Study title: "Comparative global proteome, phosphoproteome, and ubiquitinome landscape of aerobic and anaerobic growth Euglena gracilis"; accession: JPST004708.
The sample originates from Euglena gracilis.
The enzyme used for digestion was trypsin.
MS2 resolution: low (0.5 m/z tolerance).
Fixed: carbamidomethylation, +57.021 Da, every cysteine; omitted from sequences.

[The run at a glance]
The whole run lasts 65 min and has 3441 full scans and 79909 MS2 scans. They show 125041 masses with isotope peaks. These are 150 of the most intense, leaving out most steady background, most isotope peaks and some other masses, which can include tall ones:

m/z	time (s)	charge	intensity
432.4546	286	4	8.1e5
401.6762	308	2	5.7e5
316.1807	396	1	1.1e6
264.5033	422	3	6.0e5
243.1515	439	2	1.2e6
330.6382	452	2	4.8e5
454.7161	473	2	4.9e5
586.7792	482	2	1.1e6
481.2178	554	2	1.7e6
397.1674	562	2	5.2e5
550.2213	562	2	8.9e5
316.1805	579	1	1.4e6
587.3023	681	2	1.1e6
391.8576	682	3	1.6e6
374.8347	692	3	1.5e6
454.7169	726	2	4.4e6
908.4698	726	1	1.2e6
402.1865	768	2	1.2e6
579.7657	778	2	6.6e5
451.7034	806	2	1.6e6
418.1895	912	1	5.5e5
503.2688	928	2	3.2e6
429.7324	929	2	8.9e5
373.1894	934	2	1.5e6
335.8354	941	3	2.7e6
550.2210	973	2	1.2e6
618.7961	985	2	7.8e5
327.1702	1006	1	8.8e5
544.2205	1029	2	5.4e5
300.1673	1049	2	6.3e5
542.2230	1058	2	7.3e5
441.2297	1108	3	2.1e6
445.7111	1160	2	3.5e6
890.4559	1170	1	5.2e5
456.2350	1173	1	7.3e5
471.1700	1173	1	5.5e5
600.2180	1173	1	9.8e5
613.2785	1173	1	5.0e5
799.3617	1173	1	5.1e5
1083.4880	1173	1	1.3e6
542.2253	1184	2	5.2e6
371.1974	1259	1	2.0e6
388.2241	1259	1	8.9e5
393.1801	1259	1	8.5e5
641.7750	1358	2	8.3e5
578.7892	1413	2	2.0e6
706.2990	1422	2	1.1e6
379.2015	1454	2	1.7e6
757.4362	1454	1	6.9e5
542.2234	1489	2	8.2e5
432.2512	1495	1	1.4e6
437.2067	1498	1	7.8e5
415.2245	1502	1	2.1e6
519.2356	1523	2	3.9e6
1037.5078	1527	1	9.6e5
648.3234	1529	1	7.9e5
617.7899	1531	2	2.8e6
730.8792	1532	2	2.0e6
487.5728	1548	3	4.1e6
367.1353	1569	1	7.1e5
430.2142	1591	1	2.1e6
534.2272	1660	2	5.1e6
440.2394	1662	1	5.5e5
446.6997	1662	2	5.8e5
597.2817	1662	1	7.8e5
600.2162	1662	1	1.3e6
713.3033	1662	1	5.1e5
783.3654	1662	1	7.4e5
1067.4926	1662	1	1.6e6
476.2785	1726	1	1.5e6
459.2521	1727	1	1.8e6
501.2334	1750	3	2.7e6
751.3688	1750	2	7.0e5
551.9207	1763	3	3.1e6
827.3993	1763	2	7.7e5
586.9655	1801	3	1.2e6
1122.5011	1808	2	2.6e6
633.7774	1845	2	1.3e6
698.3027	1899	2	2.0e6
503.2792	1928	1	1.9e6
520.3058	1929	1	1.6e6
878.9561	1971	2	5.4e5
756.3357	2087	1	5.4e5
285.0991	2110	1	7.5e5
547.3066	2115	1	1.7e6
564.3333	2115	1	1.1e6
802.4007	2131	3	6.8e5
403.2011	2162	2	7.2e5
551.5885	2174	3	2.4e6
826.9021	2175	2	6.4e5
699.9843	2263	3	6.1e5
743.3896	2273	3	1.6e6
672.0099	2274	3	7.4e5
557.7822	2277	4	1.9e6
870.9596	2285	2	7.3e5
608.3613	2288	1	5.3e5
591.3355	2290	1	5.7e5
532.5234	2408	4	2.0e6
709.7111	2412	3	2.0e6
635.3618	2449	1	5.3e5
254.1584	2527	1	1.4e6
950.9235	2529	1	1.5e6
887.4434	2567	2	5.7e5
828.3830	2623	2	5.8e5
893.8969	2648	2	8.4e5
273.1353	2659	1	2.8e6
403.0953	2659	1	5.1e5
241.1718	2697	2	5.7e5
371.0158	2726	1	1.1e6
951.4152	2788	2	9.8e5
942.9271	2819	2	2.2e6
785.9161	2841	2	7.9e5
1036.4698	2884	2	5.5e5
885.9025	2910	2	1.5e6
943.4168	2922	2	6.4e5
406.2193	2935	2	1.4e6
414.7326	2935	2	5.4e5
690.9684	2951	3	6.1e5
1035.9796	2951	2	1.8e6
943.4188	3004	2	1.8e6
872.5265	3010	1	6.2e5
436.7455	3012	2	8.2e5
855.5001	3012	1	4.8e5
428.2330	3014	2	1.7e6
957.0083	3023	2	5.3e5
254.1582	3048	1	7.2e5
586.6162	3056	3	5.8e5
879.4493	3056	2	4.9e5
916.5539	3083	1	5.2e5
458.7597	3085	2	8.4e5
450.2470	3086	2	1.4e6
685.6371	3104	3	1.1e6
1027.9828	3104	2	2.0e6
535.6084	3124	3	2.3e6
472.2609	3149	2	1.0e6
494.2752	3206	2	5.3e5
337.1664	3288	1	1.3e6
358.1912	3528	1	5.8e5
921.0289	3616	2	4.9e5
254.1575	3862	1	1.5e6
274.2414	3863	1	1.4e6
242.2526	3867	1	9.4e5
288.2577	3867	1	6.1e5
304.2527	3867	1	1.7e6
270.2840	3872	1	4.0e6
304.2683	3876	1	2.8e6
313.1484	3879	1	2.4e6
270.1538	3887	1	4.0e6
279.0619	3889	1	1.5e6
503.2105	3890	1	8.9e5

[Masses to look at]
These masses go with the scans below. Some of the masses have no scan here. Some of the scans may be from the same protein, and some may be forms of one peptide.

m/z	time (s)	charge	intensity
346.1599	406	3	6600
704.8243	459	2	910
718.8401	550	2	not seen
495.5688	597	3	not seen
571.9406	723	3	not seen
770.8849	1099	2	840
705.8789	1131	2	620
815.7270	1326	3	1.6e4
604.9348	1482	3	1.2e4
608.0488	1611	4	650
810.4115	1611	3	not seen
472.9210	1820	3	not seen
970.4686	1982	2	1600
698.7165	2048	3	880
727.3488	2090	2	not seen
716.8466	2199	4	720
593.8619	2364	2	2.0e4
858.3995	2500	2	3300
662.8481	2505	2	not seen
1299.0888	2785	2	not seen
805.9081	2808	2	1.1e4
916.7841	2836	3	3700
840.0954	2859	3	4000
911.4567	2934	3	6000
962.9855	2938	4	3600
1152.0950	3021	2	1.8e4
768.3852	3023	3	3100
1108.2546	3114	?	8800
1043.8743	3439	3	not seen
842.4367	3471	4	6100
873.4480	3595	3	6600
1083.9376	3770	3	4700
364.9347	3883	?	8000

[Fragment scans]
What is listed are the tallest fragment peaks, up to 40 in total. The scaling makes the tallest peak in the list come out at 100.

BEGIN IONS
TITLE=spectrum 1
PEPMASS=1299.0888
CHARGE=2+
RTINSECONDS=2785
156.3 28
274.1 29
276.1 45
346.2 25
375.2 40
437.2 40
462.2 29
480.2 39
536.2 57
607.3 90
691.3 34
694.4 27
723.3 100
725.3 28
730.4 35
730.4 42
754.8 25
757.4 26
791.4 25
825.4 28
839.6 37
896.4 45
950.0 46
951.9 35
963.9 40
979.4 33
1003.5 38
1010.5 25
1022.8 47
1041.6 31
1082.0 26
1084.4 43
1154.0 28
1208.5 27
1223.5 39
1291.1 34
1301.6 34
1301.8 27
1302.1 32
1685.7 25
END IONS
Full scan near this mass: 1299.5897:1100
Putative IDs: {"LCYVALDFDEEM(+15.99)SLATSSSSVEK": 0.90}
From: Actin (O65204, Euglena gracilis)
Fragment matches:
* 274.1 = b2
* 276.1 = y2
* 375.2 = y3
* 437.2 = b3
* 462.2 = y4
* 536.2 = b4
* 607.3 = b5
* 723.3 = y7
* 1208.5 = b10-H2O

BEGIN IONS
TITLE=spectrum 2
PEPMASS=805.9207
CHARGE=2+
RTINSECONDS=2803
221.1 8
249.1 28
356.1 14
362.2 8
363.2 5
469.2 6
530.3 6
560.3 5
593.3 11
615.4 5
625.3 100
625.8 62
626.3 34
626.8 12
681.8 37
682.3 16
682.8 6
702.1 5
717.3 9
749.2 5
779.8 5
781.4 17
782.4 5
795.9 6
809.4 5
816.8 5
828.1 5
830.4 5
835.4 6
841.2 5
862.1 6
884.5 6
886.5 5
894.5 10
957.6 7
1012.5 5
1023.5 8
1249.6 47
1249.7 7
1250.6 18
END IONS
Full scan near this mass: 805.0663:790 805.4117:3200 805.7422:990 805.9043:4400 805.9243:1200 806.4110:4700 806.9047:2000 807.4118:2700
Putative IDs: {"TFLPEEISSM(+15.99)VLTK": 0.90}
From: Heat shock protein 70 (Q6WGI4, Euglena gracilis)
Fragment matches:
* 221.1 = a2
* 249.1 = b2
* 362.2 = b3
* 560.3 = a5
* 625.3 = y11^2
* 681.8 = y12^2
* 717.3 = b6
* 781.4 = y7
* 782.4 = y7 13C
* 830.4 = b7
* 894.5 = y8
* 1023.5 = y9
* 1249.6 = y11

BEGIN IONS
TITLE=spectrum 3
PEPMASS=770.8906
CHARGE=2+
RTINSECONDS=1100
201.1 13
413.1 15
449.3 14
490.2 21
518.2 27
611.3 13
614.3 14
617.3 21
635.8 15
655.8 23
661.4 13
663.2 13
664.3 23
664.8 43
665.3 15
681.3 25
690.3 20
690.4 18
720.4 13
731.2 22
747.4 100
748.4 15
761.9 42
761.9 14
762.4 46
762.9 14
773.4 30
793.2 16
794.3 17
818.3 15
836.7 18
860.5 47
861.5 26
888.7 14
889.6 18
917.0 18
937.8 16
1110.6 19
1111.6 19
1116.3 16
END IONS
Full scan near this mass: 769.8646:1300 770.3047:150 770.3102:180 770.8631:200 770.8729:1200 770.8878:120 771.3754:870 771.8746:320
Putative IDs: {"ETAESYLGK(+114.04)TVTK": 0.75, "ETAESYLGKTVTK(+114.04)": 0.20}
The fragments leave the site open.
From: Heat shock protein 70 (Q6WGI4, Euglena gracilis)
Fragment matches (first sequence):
* 413.1 = b4-H2O
* 490.2 = a5
* 518.2 = b5
* 655.8 = y11^2
* 663.2 = b6-H2O
* 681.3 = b6
* 690.3 = y5
* 747.4 = y6
* 748.4 = y6 13C
* 761.9 = prec-H2O^2
* 794.3 = b7
* 860.5 = y7
* 861.5 = y7 13C
* 1110.6 = y9

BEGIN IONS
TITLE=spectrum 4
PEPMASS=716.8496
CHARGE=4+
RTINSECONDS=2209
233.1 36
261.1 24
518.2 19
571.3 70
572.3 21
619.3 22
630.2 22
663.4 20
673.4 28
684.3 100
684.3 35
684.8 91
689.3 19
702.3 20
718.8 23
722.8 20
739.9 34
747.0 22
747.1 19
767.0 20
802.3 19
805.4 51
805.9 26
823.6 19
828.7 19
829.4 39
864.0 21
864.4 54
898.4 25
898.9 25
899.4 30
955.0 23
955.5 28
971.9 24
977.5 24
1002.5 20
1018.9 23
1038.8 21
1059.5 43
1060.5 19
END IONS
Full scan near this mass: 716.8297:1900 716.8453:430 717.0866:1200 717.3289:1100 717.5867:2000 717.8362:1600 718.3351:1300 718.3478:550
Putative IDs: {"K(+114.04)SQIFSTYADNQPGVHIQVFEGER": 0.90}
From: Heat shock protein 70 (Q6WGI4, Euglena gracilis)
Fragment matches:
* 571.3 = b4
* 572.3 = b4 13C
* 619.3 = y5-H2O
* 630.2 = b16^3
* 684.3 = y12^2
* 805.9 = y14^2
* 864.4 = y7
* 898.9 = y16^2
* 977.5 = y8

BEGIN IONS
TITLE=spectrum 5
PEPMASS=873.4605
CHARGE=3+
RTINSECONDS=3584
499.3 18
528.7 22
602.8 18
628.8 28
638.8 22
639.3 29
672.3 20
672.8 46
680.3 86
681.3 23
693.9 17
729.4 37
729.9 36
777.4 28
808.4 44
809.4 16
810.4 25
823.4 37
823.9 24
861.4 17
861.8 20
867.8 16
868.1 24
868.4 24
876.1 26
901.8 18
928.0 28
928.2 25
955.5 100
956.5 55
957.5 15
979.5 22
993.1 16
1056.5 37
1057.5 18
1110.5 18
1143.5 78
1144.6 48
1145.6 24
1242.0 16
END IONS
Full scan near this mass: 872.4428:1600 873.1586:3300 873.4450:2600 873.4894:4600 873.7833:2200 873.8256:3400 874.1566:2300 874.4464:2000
Putative IDs: {"KYSVWIGGSILASLSTFQSM(+15.99)WIK": 0.90}
From: Actin (O65204, Euglena gracilis)
Fragment matches:
* 528.7 = y8^2
* 602.8 = b11^2
* 628.8 = y10^2
* 638.8 = b12^2
* 672.3 = y11^2
* 680.3 = y5
* 681.3 = y5 13C
* 729.4 = b14-H2O^2
* 777.4 = b6
* 808.4 = y6
* 809.4 = y6 13C
* 823.4 = b16-H2O^2
* 867.8 = prec-H2O^3
* 955.5 = y7
* 956.5 = y7 13C
* 1056.5 = y8
* 1057.5 = y8 13C
* 1143.5 = y9
* 1144.6 = y9 13C

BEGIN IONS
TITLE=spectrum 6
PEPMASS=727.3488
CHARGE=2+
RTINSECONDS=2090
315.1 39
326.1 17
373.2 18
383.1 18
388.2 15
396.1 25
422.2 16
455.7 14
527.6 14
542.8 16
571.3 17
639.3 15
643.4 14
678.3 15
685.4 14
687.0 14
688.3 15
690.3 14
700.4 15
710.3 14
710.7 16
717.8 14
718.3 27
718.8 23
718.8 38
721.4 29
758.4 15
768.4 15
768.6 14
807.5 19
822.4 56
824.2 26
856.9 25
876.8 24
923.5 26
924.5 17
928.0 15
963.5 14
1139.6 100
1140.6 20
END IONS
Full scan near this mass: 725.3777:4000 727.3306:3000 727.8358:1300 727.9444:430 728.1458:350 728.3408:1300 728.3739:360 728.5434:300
Putative IDs: {"WQDTTTADLFAGK": 0.99}
From: Peroxiredoxin (prx4, W8VMP7, Euglena gracilis)
Fragment matches:
* 315.1 = b2
* 422.2 = y4
* 718.3 = prec-H2O^2
* 721.4 = y7
* 822.4 = y8
* 923.5 = y9
* 924.5 = y9 13C
* 1139.6 = y11
* 1140.6 = y11 13C

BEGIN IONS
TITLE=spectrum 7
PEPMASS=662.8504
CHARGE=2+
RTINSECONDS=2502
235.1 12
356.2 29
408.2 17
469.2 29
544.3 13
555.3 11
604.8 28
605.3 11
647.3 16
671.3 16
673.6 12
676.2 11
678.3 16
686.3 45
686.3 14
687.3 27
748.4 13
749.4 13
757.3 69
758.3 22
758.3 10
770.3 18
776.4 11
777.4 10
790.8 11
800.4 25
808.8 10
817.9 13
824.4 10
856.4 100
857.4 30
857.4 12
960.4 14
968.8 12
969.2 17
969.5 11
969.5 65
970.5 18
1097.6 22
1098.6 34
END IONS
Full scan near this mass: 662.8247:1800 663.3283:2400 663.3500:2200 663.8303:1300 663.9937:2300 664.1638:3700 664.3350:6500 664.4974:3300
Putative IDs: {"VQQLVSDFFGGK": 0.99}
From: Heat shock protein 70 (Q6WGI4, Euglena gracilis)
Fragment matches:
* 356.2 = b3
* 408.2 = y4
* 469.2 = b4
* 555.3 = y5
* 757.3 = y7
* 758.3 = y7 13C
* 770.3 = b7
* 856.4 = y8
* 857.4 = y8 13C
* 969.5 = y9
* 970.5 = y9 13C
* 1097.6 = y10

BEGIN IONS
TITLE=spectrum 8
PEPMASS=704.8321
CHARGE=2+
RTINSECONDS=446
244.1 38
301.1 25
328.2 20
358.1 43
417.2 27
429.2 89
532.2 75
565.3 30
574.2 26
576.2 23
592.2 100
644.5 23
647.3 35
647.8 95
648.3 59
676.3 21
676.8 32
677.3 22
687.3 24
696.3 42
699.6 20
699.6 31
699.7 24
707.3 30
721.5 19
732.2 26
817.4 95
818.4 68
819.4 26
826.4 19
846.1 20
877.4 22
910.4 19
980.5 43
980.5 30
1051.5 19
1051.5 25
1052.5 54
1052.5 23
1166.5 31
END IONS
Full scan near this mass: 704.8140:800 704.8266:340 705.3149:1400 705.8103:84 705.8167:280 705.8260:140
Putative IDs: {"K(+114.04)DAYIGDDAQAK": 0.99}
From: Actin (O65204, Euglena gracilis)
Fragment matches:
* 328.2 = y3-H2O
* 358.1 = b2
* 417.2 = y4
* 429.2 = b3
* 532.2 = y5
* 574.2 = b4-H2O
* 592.2 = b4
* 647.3 = y6
* 677.3 = a5
* 687.3 = b5-H2O
* 817.4 = y8
* 877.4 = b7
* 980.5 = y9
* 1051.5 = y10
* 1166.5 = y11

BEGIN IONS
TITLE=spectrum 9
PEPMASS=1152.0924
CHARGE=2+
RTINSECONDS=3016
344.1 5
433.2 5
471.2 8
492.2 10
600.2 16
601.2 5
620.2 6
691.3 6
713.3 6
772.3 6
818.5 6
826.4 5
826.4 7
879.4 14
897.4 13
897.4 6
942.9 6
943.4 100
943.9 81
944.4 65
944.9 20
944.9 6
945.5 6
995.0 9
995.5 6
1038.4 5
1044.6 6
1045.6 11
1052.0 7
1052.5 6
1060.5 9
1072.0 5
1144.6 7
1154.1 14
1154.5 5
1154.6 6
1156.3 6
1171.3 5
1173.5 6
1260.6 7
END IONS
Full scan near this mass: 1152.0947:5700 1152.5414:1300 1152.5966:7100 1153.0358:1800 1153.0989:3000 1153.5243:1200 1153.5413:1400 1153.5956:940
Putative IDs: {"SINPDEAVAYGAAVQASILTGQK": 0.90}
From: Heat shock protein 70 (Q6WGI4, Euglena gracilis)
Fragment matches:
* 433.2 = y4
* 826.4 = b8
* 879.4 = b9-H2O
* 897.4 = b9
* 995.0 = y20^2
* 1044.6 = y10
* 1052.0 = y21^2
* 1060.5 = b10

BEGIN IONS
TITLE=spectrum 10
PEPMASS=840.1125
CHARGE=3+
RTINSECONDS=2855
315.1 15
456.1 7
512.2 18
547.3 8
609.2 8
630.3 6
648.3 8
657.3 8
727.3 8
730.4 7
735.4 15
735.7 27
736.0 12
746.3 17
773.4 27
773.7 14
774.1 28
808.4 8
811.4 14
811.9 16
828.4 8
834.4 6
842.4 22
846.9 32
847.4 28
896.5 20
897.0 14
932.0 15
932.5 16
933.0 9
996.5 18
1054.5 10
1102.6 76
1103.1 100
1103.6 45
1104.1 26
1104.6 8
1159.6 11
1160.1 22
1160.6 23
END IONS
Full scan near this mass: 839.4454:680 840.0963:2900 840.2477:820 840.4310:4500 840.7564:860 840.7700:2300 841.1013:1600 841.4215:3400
Putative IDs: {"SINPDEAVAYGAAVQASILTGQKSK": 0.99}
From: Heat shock protein 70 (Q6WGI4, Euglena gracilis)
Fragment matches:
* 315.1 = b3
* 547.3 = y5
* 648.3 = y6
* 727.3 = b7
* 730.4 = y15^2
* 773.4 = y23^3
* 808.4 = b8-H2O
* 811.9 = y16^2
* 834.4 = prec-H2O^3
* 846.9 = y17^2
* 896.5 = y18^2
* 932.5 = y19^2
* 996.5 = y20^2
* 1054.5 = y21^2
* 1103.1 = y22^2
* 1160.1 = y23^2
* 1160.6 = y11

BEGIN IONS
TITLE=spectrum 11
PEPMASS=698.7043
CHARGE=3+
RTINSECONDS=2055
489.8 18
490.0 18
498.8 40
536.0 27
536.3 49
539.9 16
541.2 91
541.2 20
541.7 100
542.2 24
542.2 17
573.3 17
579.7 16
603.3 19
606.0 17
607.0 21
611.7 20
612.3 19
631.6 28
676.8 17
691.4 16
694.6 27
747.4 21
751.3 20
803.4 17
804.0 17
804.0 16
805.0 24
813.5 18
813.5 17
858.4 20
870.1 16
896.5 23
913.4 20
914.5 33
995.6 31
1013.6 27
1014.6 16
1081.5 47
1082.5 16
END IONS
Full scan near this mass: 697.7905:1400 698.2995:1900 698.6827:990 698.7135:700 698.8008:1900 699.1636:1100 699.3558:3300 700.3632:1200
Putative IDs: {"TVTK(+114.04)AVVTVPAYFNDAQR": 0.90}
From: Heat shock protein 70 (Q6WGI4, Euglena gracilis)
Fragment matches:
* 498.8 = b9-H2O^2 or b9-NH3^2
* 541.7 = y9^2
* 603.3 = y5
* 803.4 = b14^2
* 813.5 = b7
* 896.5 = b8-H2O or b16^2
* 913.4 = y7
* 914.5 = b8
* 995.6 = b9-H2O
* 1013.6 = b9
* 1014.6 = b9 13C
* 1081.5 = y9
* 1082.5 = y9 13C

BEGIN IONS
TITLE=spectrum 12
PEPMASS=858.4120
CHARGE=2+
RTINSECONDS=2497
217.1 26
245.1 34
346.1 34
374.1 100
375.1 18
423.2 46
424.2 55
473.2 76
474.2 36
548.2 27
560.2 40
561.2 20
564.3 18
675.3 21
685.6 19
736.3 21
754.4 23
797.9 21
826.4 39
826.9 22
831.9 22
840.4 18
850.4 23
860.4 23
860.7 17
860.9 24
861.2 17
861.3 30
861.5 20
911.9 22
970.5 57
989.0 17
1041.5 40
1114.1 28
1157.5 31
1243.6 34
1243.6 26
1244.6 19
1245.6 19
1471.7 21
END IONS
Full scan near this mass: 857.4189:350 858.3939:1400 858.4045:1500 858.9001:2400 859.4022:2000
Putative IDs: {"PFEVSDADTM(+15.99)LAYLK": 0.99}
From: Peroxiredoxin (prx4, W8VMP7, Euglena gracilis)
Fragment matches:
* 217.1 = a2
* 245.1 = b2
* 346.1 = a3
* 374.1 = b3
* 375.1 = b3 13C
* 423.2 = y3
* 473.2 = b4
* 560.2 = b5
* 561.2 = b5 13C
* 675.3 = b6
* 736.3 = y13^2 or y6-H2O
* 754.4 = y6
* 850.4 = prec-NH3^2
* 861.3 = b8
* 970.5 = y8
* 1041.5 = y9
* 1243.6 = y11
* 1471.7 = y13

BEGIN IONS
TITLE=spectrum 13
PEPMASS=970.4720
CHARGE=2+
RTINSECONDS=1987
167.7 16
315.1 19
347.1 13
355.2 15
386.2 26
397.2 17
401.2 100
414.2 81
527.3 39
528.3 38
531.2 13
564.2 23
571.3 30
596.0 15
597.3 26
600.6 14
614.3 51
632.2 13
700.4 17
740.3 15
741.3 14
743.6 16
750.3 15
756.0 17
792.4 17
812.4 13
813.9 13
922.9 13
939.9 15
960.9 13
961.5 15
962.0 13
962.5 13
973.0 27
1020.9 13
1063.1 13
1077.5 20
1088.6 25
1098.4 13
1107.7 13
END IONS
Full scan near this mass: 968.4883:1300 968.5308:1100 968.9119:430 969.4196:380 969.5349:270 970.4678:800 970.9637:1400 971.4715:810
Putative IDs: {"SNIVLSGGTTM(+15.99)YEGLPER": 0.85}
From: Actin (O65204, Euglena gracilis)
Fragment matches:
* 315.1 = b3
* 386.2 = a4
* 397.2 = b4-NH3
* 401.2 = y3
* 414.2 = b4
* 527.3 = b5
* 571.3 = y5
* 597.3 = b6-NH3
* 614.3 = b6
* 700.4 = y6
* 812.4 = b9-NH3
* 813.9 = y15^2
* 961.5 = prec-H2O^2
* 1077.5 = b11

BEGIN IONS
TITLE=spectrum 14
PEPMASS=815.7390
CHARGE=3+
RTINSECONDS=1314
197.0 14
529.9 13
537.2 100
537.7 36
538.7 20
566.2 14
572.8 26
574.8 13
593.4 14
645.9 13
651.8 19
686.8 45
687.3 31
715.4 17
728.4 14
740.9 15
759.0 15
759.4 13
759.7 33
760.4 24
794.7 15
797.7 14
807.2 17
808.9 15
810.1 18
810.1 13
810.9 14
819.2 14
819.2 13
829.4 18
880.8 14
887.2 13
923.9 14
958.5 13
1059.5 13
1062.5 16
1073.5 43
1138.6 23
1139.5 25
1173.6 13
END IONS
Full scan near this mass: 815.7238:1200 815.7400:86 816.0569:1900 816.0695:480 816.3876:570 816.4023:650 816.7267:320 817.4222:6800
Putative IDs: {"VAPEDHPVLLTEAPM(+15.99)NPK(+114.04)SNR": 0.90}
From: Actin (O65204, Euglena gracilis)
Fragment matches:
* 537.2 = y8^2
* 572.8 = y9^2
* 651.8 = b12^2
* 686.8 = b13^2
* 715.4 = y5
* 728.4 = b7-H2O
* 759.4 = y19^3
* 808.9 = b15^2
* 810.1 = prec-H2O^3
* 829.4 = y6
* 1073.5 = y8
* 1138.6 = y19^2
* 1173.6 = y20^2

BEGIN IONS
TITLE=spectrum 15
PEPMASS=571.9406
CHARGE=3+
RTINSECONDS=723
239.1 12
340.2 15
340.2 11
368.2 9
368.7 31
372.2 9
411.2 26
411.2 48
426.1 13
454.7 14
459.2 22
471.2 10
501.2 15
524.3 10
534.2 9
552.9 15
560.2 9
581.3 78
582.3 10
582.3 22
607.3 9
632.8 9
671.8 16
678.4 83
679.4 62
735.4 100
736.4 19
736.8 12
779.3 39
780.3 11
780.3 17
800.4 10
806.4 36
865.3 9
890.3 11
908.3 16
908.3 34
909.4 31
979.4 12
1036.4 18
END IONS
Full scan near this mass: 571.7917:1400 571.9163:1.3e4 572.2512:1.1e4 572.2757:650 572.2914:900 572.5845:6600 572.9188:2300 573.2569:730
Putative IDs: {"K(+114.04)EEYDEAGPGIVHR": 0.99}
From: Actin (O65204, Euglena gracilis)
Fragment matches:
* 368.7 = y7^2
* 372.2 = b2
* 411.2 = y3
* 454.7 = b6^2
* 459.2 = y9-H2O^2
* 501.2 = b3
* 524.3 = y4
* 581.3 = y5
* 582.3 = y5 13C
* 607.3 = y11^2
* 671.8 = y12^2
* 678.4 = y6
* 735.4 = y7
* 736.8 = y13^2
* 779.3 = b5
* 780.3 = b5 13C
* 806.4 = y8
* 890.3 = b6-H2O
* 908.3 = b6
* 979.4 = b7
* 1036.4 = b8

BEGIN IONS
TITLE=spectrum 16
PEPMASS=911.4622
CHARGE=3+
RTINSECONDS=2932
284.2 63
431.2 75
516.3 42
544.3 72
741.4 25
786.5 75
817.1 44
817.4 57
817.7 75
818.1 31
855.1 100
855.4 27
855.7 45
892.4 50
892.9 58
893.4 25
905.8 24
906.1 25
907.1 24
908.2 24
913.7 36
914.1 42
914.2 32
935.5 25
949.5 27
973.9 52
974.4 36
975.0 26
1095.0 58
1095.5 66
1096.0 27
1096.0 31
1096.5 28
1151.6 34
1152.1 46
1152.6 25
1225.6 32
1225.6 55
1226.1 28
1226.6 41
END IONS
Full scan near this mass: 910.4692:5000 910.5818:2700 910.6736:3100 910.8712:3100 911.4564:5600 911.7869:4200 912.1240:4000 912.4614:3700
Putative IDs: {"GILFIK(+114.04)YPIEHGIVTNWDDMEK": 0.60}
From: Actin (O65204, Euglena gracilis), if the peptide is right
Fragment matches:
* 284.2 = b3
* 431.2 = b4
* 544.3 = b5
* 786.5 = b6
* 817.4 = y19^3
* 855.1 = y20^3
* 892.4 = y15^2
* 905.8 = prec-H2O^3
* 949.5 = b7
* 973.9 = y16^2
* 1095.5 = y17^2
* 1152.1 = y18^2
* 1225.6 = y19^2

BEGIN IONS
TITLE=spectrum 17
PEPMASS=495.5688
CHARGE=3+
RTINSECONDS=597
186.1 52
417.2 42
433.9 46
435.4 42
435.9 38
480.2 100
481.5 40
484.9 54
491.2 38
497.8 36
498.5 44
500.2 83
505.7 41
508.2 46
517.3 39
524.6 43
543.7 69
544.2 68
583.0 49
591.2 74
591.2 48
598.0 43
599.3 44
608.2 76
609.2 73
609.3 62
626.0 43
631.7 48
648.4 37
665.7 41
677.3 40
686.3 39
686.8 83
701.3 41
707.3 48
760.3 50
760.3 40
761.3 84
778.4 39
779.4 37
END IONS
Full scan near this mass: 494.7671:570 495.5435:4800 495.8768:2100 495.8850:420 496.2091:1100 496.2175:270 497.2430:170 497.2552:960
Putative IDs: {"K(+114.04)FTDATVQADM(+15.99)K": 0.90}
From: Heat shock protein 70 (Q6WGI4, Euglena gracilis)
Fragment matches:
* 480.2 = y4
* 491.2 = b3
* 497.8 = y9^2
* 608.2 = y5
* 677.3 = b5
* 707.3 = y6
* 778.4 = b6

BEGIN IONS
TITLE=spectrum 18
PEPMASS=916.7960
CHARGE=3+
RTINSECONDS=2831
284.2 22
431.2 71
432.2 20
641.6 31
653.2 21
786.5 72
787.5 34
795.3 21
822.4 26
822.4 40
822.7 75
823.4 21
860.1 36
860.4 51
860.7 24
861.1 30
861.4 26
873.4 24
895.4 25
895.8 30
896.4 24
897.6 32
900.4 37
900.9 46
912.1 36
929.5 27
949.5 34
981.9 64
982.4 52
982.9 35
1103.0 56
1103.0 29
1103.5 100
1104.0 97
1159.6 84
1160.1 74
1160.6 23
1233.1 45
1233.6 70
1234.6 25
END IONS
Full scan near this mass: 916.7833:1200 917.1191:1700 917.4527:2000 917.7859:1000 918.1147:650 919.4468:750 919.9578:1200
Putative IDs: {"GILFIK(+114.04)YPIEHGIVTNWDDM(+15.99)EK": 0.90}
From: Actin (O65204, Euglena gracilis)
Fragment matches:
* 284.2 = b3
* 431.2 = b4
* 432.2 = b4 13C
* 653.2 = y5
* 786.5 = b6
* 787.5 = b6 13C
* 795.3 = y13^2
* 822.7 = y19^3
* 860.4 = y20^3
* 900.9 = y15^2
* 949.5 = b7
* 981.9 = y16^2
* 1103.5 = y17^2
* 1159.6 = y18^2
* 1233.1 = y19^2

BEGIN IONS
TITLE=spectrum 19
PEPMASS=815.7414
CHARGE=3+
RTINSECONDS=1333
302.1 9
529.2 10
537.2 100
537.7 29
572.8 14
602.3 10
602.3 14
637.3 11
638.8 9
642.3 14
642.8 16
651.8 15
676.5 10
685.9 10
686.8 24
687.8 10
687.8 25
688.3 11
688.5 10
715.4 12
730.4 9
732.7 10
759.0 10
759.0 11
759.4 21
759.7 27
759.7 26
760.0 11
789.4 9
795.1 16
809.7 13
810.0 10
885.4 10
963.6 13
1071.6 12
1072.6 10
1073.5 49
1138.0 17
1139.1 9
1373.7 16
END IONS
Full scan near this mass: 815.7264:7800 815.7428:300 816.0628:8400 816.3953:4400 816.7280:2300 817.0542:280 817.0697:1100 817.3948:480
The same precursor as scan 14 and at about the same time. The peaks in common include that scan's b12^2, b13^2, y5, y8, y8^2, y9^2 and y19^3.
Putative IDs: {"VAPEDHPVLLTEAPM(+15.99)NPK(+114.04)SNR": 0.90}
From: Actin (O65204, Euglena gracilis)
Fragment matches:
* 537.2 = y8^2
* 572.8 = y9^2
* 637.3 = y10^2
* 642.3 = b12-H2O^2
* 651.8 = b12^2
* 686.8 = b13^2
* 687.8 = y11^2
* 715.4 = y5
* 759.4 = y19^3
* 809.7 = prec-H2O^3
* 1071.6 = b10
* 1072.6 = b10 13C
* 1073.5 = y8
* 1138.0 = y19^2

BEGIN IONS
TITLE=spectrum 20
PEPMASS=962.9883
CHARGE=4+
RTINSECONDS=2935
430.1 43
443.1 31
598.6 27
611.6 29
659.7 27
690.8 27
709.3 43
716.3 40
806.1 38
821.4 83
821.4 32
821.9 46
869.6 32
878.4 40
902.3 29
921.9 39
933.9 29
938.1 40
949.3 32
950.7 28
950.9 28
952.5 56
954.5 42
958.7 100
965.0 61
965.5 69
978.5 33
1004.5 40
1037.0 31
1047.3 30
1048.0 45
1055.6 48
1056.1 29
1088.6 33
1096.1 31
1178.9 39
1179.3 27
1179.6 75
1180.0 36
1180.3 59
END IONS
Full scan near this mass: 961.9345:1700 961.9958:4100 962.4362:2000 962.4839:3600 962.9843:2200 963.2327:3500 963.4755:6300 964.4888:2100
Putative IDs: {"WQDTTTADLFAGKKVVVFSLPGAFTPTCSSNHLPR": 0.60}
From: Peroxiredoxin (prx4, W8VMP7, Euglena gracilis), if the peptide is right
Fragment matches:
* 430.1 = b3
* 902.3 = b8-NH3
* 958.7 = prec-H2O^4
* 1004.5 = b18^2
* 1048.0 = b19^2
* 1179.3 = y33^3
* 1179.6 = b10

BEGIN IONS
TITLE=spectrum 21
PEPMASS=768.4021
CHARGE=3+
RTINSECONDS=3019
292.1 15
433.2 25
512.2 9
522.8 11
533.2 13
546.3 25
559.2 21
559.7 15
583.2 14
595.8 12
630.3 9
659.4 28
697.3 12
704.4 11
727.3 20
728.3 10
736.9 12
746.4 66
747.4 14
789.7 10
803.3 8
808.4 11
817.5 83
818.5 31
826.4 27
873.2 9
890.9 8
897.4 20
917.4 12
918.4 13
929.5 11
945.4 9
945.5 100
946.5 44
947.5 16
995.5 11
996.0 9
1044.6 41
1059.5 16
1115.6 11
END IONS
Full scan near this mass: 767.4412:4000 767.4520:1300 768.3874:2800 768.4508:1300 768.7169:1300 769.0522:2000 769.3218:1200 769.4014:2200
The same neutral mass as scan 9, in a different charge state and at about the same time. Shared peaks include scan 9's b8, b9, y4 and y10.
Putative IDs: {"SINPDEAVAYGAAVQASILTGQK": 0.99}
From: Heat shock protein 70 (Q6WGI4, Euglena gracilis)
Fragment matches:
* 433.2 = y4
* 522.8 = y10^2
* 546.3 = y5
* 559.2 = b11^2
* 630.3 = b13^2
* 659.4 = y6
* 704.4 = y14^2
* 727.3 = b7
* 728.3 = b7 13C
* 746.4 = y7
* 747.4 = y7 13C
* 808.4 = b8-H2O
* 817.5 = y8
* 818.5 = y8 13C
* 826.4 = b8
* 897.4 = b9
* 945.5 = y9
* 995.5 = y20^2
* 1044.6 = y10
* 1115.6 = y11

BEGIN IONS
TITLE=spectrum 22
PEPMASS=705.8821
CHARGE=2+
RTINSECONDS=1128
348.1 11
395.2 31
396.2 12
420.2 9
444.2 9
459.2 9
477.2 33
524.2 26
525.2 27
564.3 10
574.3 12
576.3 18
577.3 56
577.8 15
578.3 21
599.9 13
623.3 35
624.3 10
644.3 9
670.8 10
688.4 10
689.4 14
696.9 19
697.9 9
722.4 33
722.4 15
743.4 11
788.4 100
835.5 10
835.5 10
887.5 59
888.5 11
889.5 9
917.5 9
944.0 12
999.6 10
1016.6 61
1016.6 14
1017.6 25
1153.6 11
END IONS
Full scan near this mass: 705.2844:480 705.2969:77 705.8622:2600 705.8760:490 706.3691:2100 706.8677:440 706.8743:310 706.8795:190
Putative IDs: {"ASVHEVVLVGGSTR": 0.99}
From: Heat shock protein 70 (Q6WGI4, Euglena gracilis)
Fragment matches:
* 395.2 = b4
* 396.2 = b4 13C
* 420.2 = y4
* 444.2 = y9^2
* 459.2 = y5-H2O
* 477.2 = y5
* 524.2 = b5
* 576.3 = y6
* 577.3 = y11^2
* 623.3 = b6
* 624.3 = b6 13C
* 689.4 = y7
* 696.9 = prec-H2O^2
* 722.4 = b7
* 788.4 = y8
* 835.5 = b8
* 887.5 = y9
* 888.5 = y9 13C
* 999.6 = y10-NH3
* 1016.6 = y10
* 1153.6 = y11

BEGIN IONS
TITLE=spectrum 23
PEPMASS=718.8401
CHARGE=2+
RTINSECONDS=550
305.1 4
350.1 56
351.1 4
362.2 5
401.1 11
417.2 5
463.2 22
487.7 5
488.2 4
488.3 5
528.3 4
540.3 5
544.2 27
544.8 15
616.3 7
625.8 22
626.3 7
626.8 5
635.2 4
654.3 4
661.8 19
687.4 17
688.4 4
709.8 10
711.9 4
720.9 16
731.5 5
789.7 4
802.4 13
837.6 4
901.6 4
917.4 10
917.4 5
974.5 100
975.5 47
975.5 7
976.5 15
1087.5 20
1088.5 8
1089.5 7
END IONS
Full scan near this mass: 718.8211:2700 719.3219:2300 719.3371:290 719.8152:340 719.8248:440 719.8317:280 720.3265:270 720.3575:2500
Putative IDs: {"DAYIGDDAQAK(+114.04)R": 0.99}
From: Actin (O65204, Euglena gracilis)
Fragment matches:
* 350.1 = b3
* 351.1 = b3 13C
* 417.2 = y2
* 463.2 = b4
* 487.7 = y8^2
* 488.3 = y3
* 544.2 = y9^2
* 616.3 = y4
* 625.8 = y10^2
* 635.2 = b6
* 661.8 = y11^2
* 687.4 = y5
* 688.4 = y5 13C
* 709.8 = prec-H2O^2
* 802.4 = y6
* 917.4 = y7
* 974.5 = y8
* 975.5 = y8 13C
* 1087.5 = y9
* 1088.5 = y9 13C

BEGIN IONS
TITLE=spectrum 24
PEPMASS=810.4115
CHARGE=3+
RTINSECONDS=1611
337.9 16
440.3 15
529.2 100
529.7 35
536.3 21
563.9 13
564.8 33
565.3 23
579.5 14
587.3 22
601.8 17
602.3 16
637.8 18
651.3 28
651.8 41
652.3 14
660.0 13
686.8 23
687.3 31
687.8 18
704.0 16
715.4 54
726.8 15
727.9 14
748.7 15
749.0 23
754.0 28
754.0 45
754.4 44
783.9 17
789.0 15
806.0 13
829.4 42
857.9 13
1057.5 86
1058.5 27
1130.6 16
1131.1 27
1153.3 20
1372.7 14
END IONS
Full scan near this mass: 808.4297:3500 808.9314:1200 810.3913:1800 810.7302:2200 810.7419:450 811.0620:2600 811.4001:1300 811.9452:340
Relative to scan 14, this peptide measures about 15.98 Da lighter. Recurring here: scan 14's b12^2, b13^2, y5 and y6. Shifted by that mass, divided by the ion's charge: that scan's y8 to 1057.5, y9^2 to 564.8, y19^2 to 1130.6, y19^3 to 754.0.
Putative IDs: {"VAPEDHPVLLTEAPMNPK(+114.04)SNR": 0.90}
From: Actin (O65204, Euglena gracilis)
Fragment matches:
* 529.7 = y8^2
* 536.3 = b10^2
* 564.8 = y9^2
* 587.3 = b11^2
* 651.8 = b12^2
* 687.3 = b13^2
* 715.4 = y5
* 754.0 = y19^3
* 783.9 = y13-H2O^2
* 829.4 = y6
* 857.9 = b16^2
* 1057.5 = y8
* 1058.5 = y8 13C
* 1130.6 = y19^2
* 1372.7 = b13

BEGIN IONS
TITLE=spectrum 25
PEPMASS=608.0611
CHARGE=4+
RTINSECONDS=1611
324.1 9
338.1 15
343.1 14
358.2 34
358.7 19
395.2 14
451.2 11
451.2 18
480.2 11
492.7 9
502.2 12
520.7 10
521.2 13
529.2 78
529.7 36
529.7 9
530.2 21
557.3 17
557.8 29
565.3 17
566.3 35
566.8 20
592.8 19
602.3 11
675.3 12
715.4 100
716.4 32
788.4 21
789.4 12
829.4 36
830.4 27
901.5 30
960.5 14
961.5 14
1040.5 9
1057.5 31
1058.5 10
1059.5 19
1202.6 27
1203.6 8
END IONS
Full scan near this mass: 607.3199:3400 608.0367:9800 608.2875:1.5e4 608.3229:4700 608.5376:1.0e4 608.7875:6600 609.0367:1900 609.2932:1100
Same neutral mass as scan 24, in a different charge state and at about the same time. Recurring here: that scan's y5, y6, y8 and y8^2.
Putative IDs: {"VAPEDHPVLLTEAPMNPK(+114.04)SNR": 0.90}
From: Actin (O65204, Euglena gracilis)
Fragment matches:
* 358.2 = y5^2 or y3-H2O
* 529.7 = y8^2
* 715.4 = y5
* 716.4 = y5 13C
* 829.4 = y6
* 960.5 = y7
* 1040.5 = y8-NH3
* 1057.5 = y8
* 1058.5 = y8 13C

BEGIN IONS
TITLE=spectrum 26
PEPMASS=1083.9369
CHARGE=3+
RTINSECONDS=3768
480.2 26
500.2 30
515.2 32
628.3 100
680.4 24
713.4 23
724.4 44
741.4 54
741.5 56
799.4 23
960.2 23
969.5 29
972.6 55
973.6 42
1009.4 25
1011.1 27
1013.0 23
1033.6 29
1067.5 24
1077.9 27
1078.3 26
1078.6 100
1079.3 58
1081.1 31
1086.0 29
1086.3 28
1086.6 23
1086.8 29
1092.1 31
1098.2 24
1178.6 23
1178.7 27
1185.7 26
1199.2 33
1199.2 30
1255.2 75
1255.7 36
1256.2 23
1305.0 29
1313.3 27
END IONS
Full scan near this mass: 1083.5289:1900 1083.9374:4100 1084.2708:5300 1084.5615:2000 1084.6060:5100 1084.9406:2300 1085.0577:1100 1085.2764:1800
Putative IDs: {"QTDGLLLLDVTPLTLGIETAGGVMTPLIK(+114.04)R": 0.90}
From: Heat shock protein 70 (Q6WGI4, Euglena gracilis)
Fragment matches:
* 515.2 = b5
* 628.3 = b6
* 713.4 = a7
* 724.4 = b7-NH3
* 741.5 = b7
* 799.4 = y22^3
* 969.5 = b9
* 972.6 = y7
* 973.6 = y7 13C
* 1033.6 = b20^2
* 1077.9 = prec-H2O^3
* 1081.1 = b22-H2O^2
* 1092.1 = y20^2
* 1185.7 = y10
* 1255.2 = y23^2

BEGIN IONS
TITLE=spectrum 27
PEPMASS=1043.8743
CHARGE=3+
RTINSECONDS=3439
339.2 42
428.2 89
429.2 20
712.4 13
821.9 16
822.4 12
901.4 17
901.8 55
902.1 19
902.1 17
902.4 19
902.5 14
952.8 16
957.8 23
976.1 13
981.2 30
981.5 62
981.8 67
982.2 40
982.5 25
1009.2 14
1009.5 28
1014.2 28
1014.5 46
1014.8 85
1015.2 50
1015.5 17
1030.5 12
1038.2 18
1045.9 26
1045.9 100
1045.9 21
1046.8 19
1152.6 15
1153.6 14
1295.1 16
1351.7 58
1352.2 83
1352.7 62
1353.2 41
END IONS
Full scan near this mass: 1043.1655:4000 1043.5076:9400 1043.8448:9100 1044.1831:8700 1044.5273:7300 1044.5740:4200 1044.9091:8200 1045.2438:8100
Putative IDs: no confident match

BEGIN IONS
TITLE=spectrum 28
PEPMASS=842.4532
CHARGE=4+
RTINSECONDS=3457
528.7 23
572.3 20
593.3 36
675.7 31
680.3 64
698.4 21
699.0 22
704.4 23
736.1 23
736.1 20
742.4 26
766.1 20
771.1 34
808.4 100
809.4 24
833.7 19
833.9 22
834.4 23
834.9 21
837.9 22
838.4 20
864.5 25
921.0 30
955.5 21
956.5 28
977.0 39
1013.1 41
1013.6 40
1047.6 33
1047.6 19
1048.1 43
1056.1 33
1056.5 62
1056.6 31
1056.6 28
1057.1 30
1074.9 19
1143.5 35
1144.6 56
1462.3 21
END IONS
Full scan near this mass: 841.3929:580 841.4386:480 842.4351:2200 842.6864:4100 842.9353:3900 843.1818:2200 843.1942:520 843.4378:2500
Relative to scan 5, this peptide measures about 748.42 Da heavier. The peaks in common include scan 5's y5, y6, y7, y8, y8^2 and y9. Shifted by that mass, divided by the ion's charge: that scan's b11^2 to 977.0 (b18^2 here), b12^2 to 1013.1 (b19^2 here).
Putative IDs: {"VVAPPERKYSVWIGGSILASLSTFQSM(+15.99)WIK": 0.90}
From: Actin (O65204, Euglena gracilis)
Fragment matches:
* 528.7 = y8^2
* 572.3 = y9^2
* 593.3 = y4 or b6
* 675.7 = b19^3
* 680.3 = y5
* 704.4 = b20^3
* 742.4 = b21^3
* 771.1 = b22^3
* 808.4 = y6
* 809.4 = y6 13C
* 837.9 = prec-H2O^4
* 864.5 = y15^2 or b16^2
* 921.0 = b17^2
* 955.5 = y7
* 977.0 = b18^2
* 1013.1 = b19^2
* 1056.1 = b20^2
* 1056.5 = y8
* 1143.5 = y9

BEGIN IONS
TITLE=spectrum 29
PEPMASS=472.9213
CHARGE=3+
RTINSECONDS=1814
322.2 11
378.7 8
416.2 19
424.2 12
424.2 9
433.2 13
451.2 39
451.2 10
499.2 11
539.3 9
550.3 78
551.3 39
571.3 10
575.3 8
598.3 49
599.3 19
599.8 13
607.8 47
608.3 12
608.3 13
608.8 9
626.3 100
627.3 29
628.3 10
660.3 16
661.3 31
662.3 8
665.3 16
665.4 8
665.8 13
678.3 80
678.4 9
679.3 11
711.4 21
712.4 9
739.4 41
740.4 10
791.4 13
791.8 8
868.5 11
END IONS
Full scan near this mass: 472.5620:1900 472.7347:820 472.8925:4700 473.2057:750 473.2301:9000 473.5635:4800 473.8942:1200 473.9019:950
Putative IDs: {"SDGRPIIQVEFR": 0.99}
From: Heat shock protein 70 (Q6WGI4, Euglena gracilis)
Fragment matches:
* 322.2 = y2
* 416.2 = b4
* 433.2 = y3-H2O
* 451.2 = y3
* 539.3 = b10-H2O^2
* 550.3 = y4
* 607.8 = y10^2
* 626.3 = b6
* 627.3 = b6 13C
* 660.3 = y5-H2O
* 661.3 = y5-NH3
* 662.3 = y5-NH3 13C
* 665.3 = y11^2
* 678.3 = y5
* 739.4 = b7
* 740.4 = b7 13C
* 791.4 = y6

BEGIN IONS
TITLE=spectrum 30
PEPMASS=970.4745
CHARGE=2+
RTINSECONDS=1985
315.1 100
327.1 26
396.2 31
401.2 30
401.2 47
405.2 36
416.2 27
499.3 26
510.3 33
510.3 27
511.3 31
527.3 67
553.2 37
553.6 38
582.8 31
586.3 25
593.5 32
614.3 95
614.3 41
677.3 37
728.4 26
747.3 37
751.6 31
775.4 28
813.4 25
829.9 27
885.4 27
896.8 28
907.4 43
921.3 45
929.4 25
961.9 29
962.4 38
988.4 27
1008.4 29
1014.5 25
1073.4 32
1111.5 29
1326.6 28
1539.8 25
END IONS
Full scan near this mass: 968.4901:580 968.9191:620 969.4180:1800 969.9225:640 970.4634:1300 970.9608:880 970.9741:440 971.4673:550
The same precursor as scan 13 and at about the same time. The peaks in common include scan 13's b3, b5, b6 and y3.
Putative IDs: {"SNIVLSGGTTM(+15.99)YEGLPER": 0.55}
From: Actin (O65204, Euglena gracilis), if the peptide is right
Fragment matches:
* 315.1 = b3
* 396.2 = b4-H2O
* 401.2 = y3
* 499.3 = a5
* 510.3 = b5-NH3
* 527.3 = b5
* 586.3 = a6
* 614.3 = b6
* 728.4 = b8
* 813.4 = y15^2
* 962.4 = prec-NH3^2
* 1111.5 = y9
* 1326.6 = y12
* 1539.8 = b15

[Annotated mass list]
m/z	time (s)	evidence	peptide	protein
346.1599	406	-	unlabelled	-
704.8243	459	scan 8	K(+114.04)DAYIGDDAQAK	Actin (O65204)
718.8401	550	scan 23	DAYIGDDAQAK(+114.04)R	Actin (O65204)
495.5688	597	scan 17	K(+114.04)FTDATVQADM(+15.99)K	Heat shock protein 70 (Q6WGI4)
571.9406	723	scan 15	K(+114.04)EEYDEAGPGIVHR	Actin (O65204)
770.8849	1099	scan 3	ETAESYLGK(+114.04)TVTK (site uncertain)	Heat shock protein 70 (Q6WGI4)
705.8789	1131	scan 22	ASVHEVVLVGGSTR	Heat shock protein 70 (Q6WGI4)
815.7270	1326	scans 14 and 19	VAPEDHPVLLTEAPM(+15.99)NPK(+114.04)SNR	Actin (O65204)
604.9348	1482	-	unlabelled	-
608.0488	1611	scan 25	VAPEDHPVLLTEAPMNPK(+114.04)SNR	Actin (O65204)
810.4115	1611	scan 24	VAPEDHPVLLTEAPMNPK(+114.04)SNR	Actin (O65204)
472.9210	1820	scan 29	SDGRPIIQVEFR	Heat shock protein 70 (Q6WGI4)
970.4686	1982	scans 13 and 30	SNIVLSGGTTM(+15.99)YEGLPER	Actin (O65204)
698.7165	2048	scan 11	TVTK(+114.04)AVVTVPAYFNDAQR	Heat shock protein 70 (Q6WGI4)
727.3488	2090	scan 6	WQDTTTADLFAGK	prx4
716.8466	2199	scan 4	K(+114.04)SQIFSTYADNQPGVHIQVFEGER	Heat shock protein 70 (Q6WGI4)
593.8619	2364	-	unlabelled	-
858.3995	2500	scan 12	PFEVSDADTM(+15.99)LAYLK	prx4
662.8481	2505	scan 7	VQQLVSDFFGGK	Heat shock protein 70 (Q6WGI4)
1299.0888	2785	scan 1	LCYVALDFDEEM(+15.99)SLATSSSSVEK	Actin (O65204)
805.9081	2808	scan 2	TFLPEEISSM(+15.99)VLTK	Heat shock protein 70 (Q6WGI4)
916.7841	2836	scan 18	GILFIK(+114.04)YPIEHGIVTNWDDM(+15.99)EK	Actin (O65204)
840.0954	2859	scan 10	SINPDEAVAYGAAVQASILTGQKSK	Heat shock protein 70 (Q6WGI4)
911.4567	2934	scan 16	GILFIK(+114.04)YPIEHGIVTNWDDMEK (uncertain)	Actin (O65204), if the peptide is right
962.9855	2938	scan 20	WQDTTTADLFAGKKVVVFSLPGAFTPTCSSNHLPR (uncertain)	prx4, if the peptide is right
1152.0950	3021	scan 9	SINPDEAVAYGAAVQASILTGQK	Heat shock protein 70 (Q6WGI4)
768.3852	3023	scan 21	SINPDEAVAYGAAVQASILTGQK	Heat shock protein 70 (Q6WGI4)
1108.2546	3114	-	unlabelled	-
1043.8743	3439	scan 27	unlabelled	-
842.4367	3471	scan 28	VVAPPERKYSVWIGGSILASLSTFQSM(+15.99)WIK	Actin (O65204)
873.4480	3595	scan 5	KYSVWIGGSILASLSTFQSM(+15.99)WIK	Actin (O65204)
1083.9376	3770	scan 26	QTDGLLLLDVTPLTLGIETAGGVMTPLIK(+114.04)R	Heat shock protein 70 (Q6WGI4)
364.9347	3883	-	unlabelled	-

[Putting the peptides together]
- Scans 1, 5, 8, 13, 14, 15, 18, 19, 23, 24, 25 and 28: 9 peptides of Actin (O65204, Euglena gracilis). These scans cover residues 52-86, 98-118, 218-240, 297-314 and 331-374 of its 377 residues. Scans 16 and 30 may belong here too.
- Scans 2, 3, 4, 7, 9, 10, 11, 17, 21, 22, 26 and 29: 11 peptides of Heat shock protein 70 (Q6WGI4, Euglena gracilis). These scans cover residues 58-69, 79-90, 95-108, 111-137, 312-325, 329-340, 345-399 and 407-430 of its 463 residues.
- Scans 6 and 12: 2 peptides of Peroxiredoxin (prx4, W8VMP7, Euglena gracilis). These scans cover residues 28-40 and 159-173 of its 188 residues. Scan 20 may belong here too.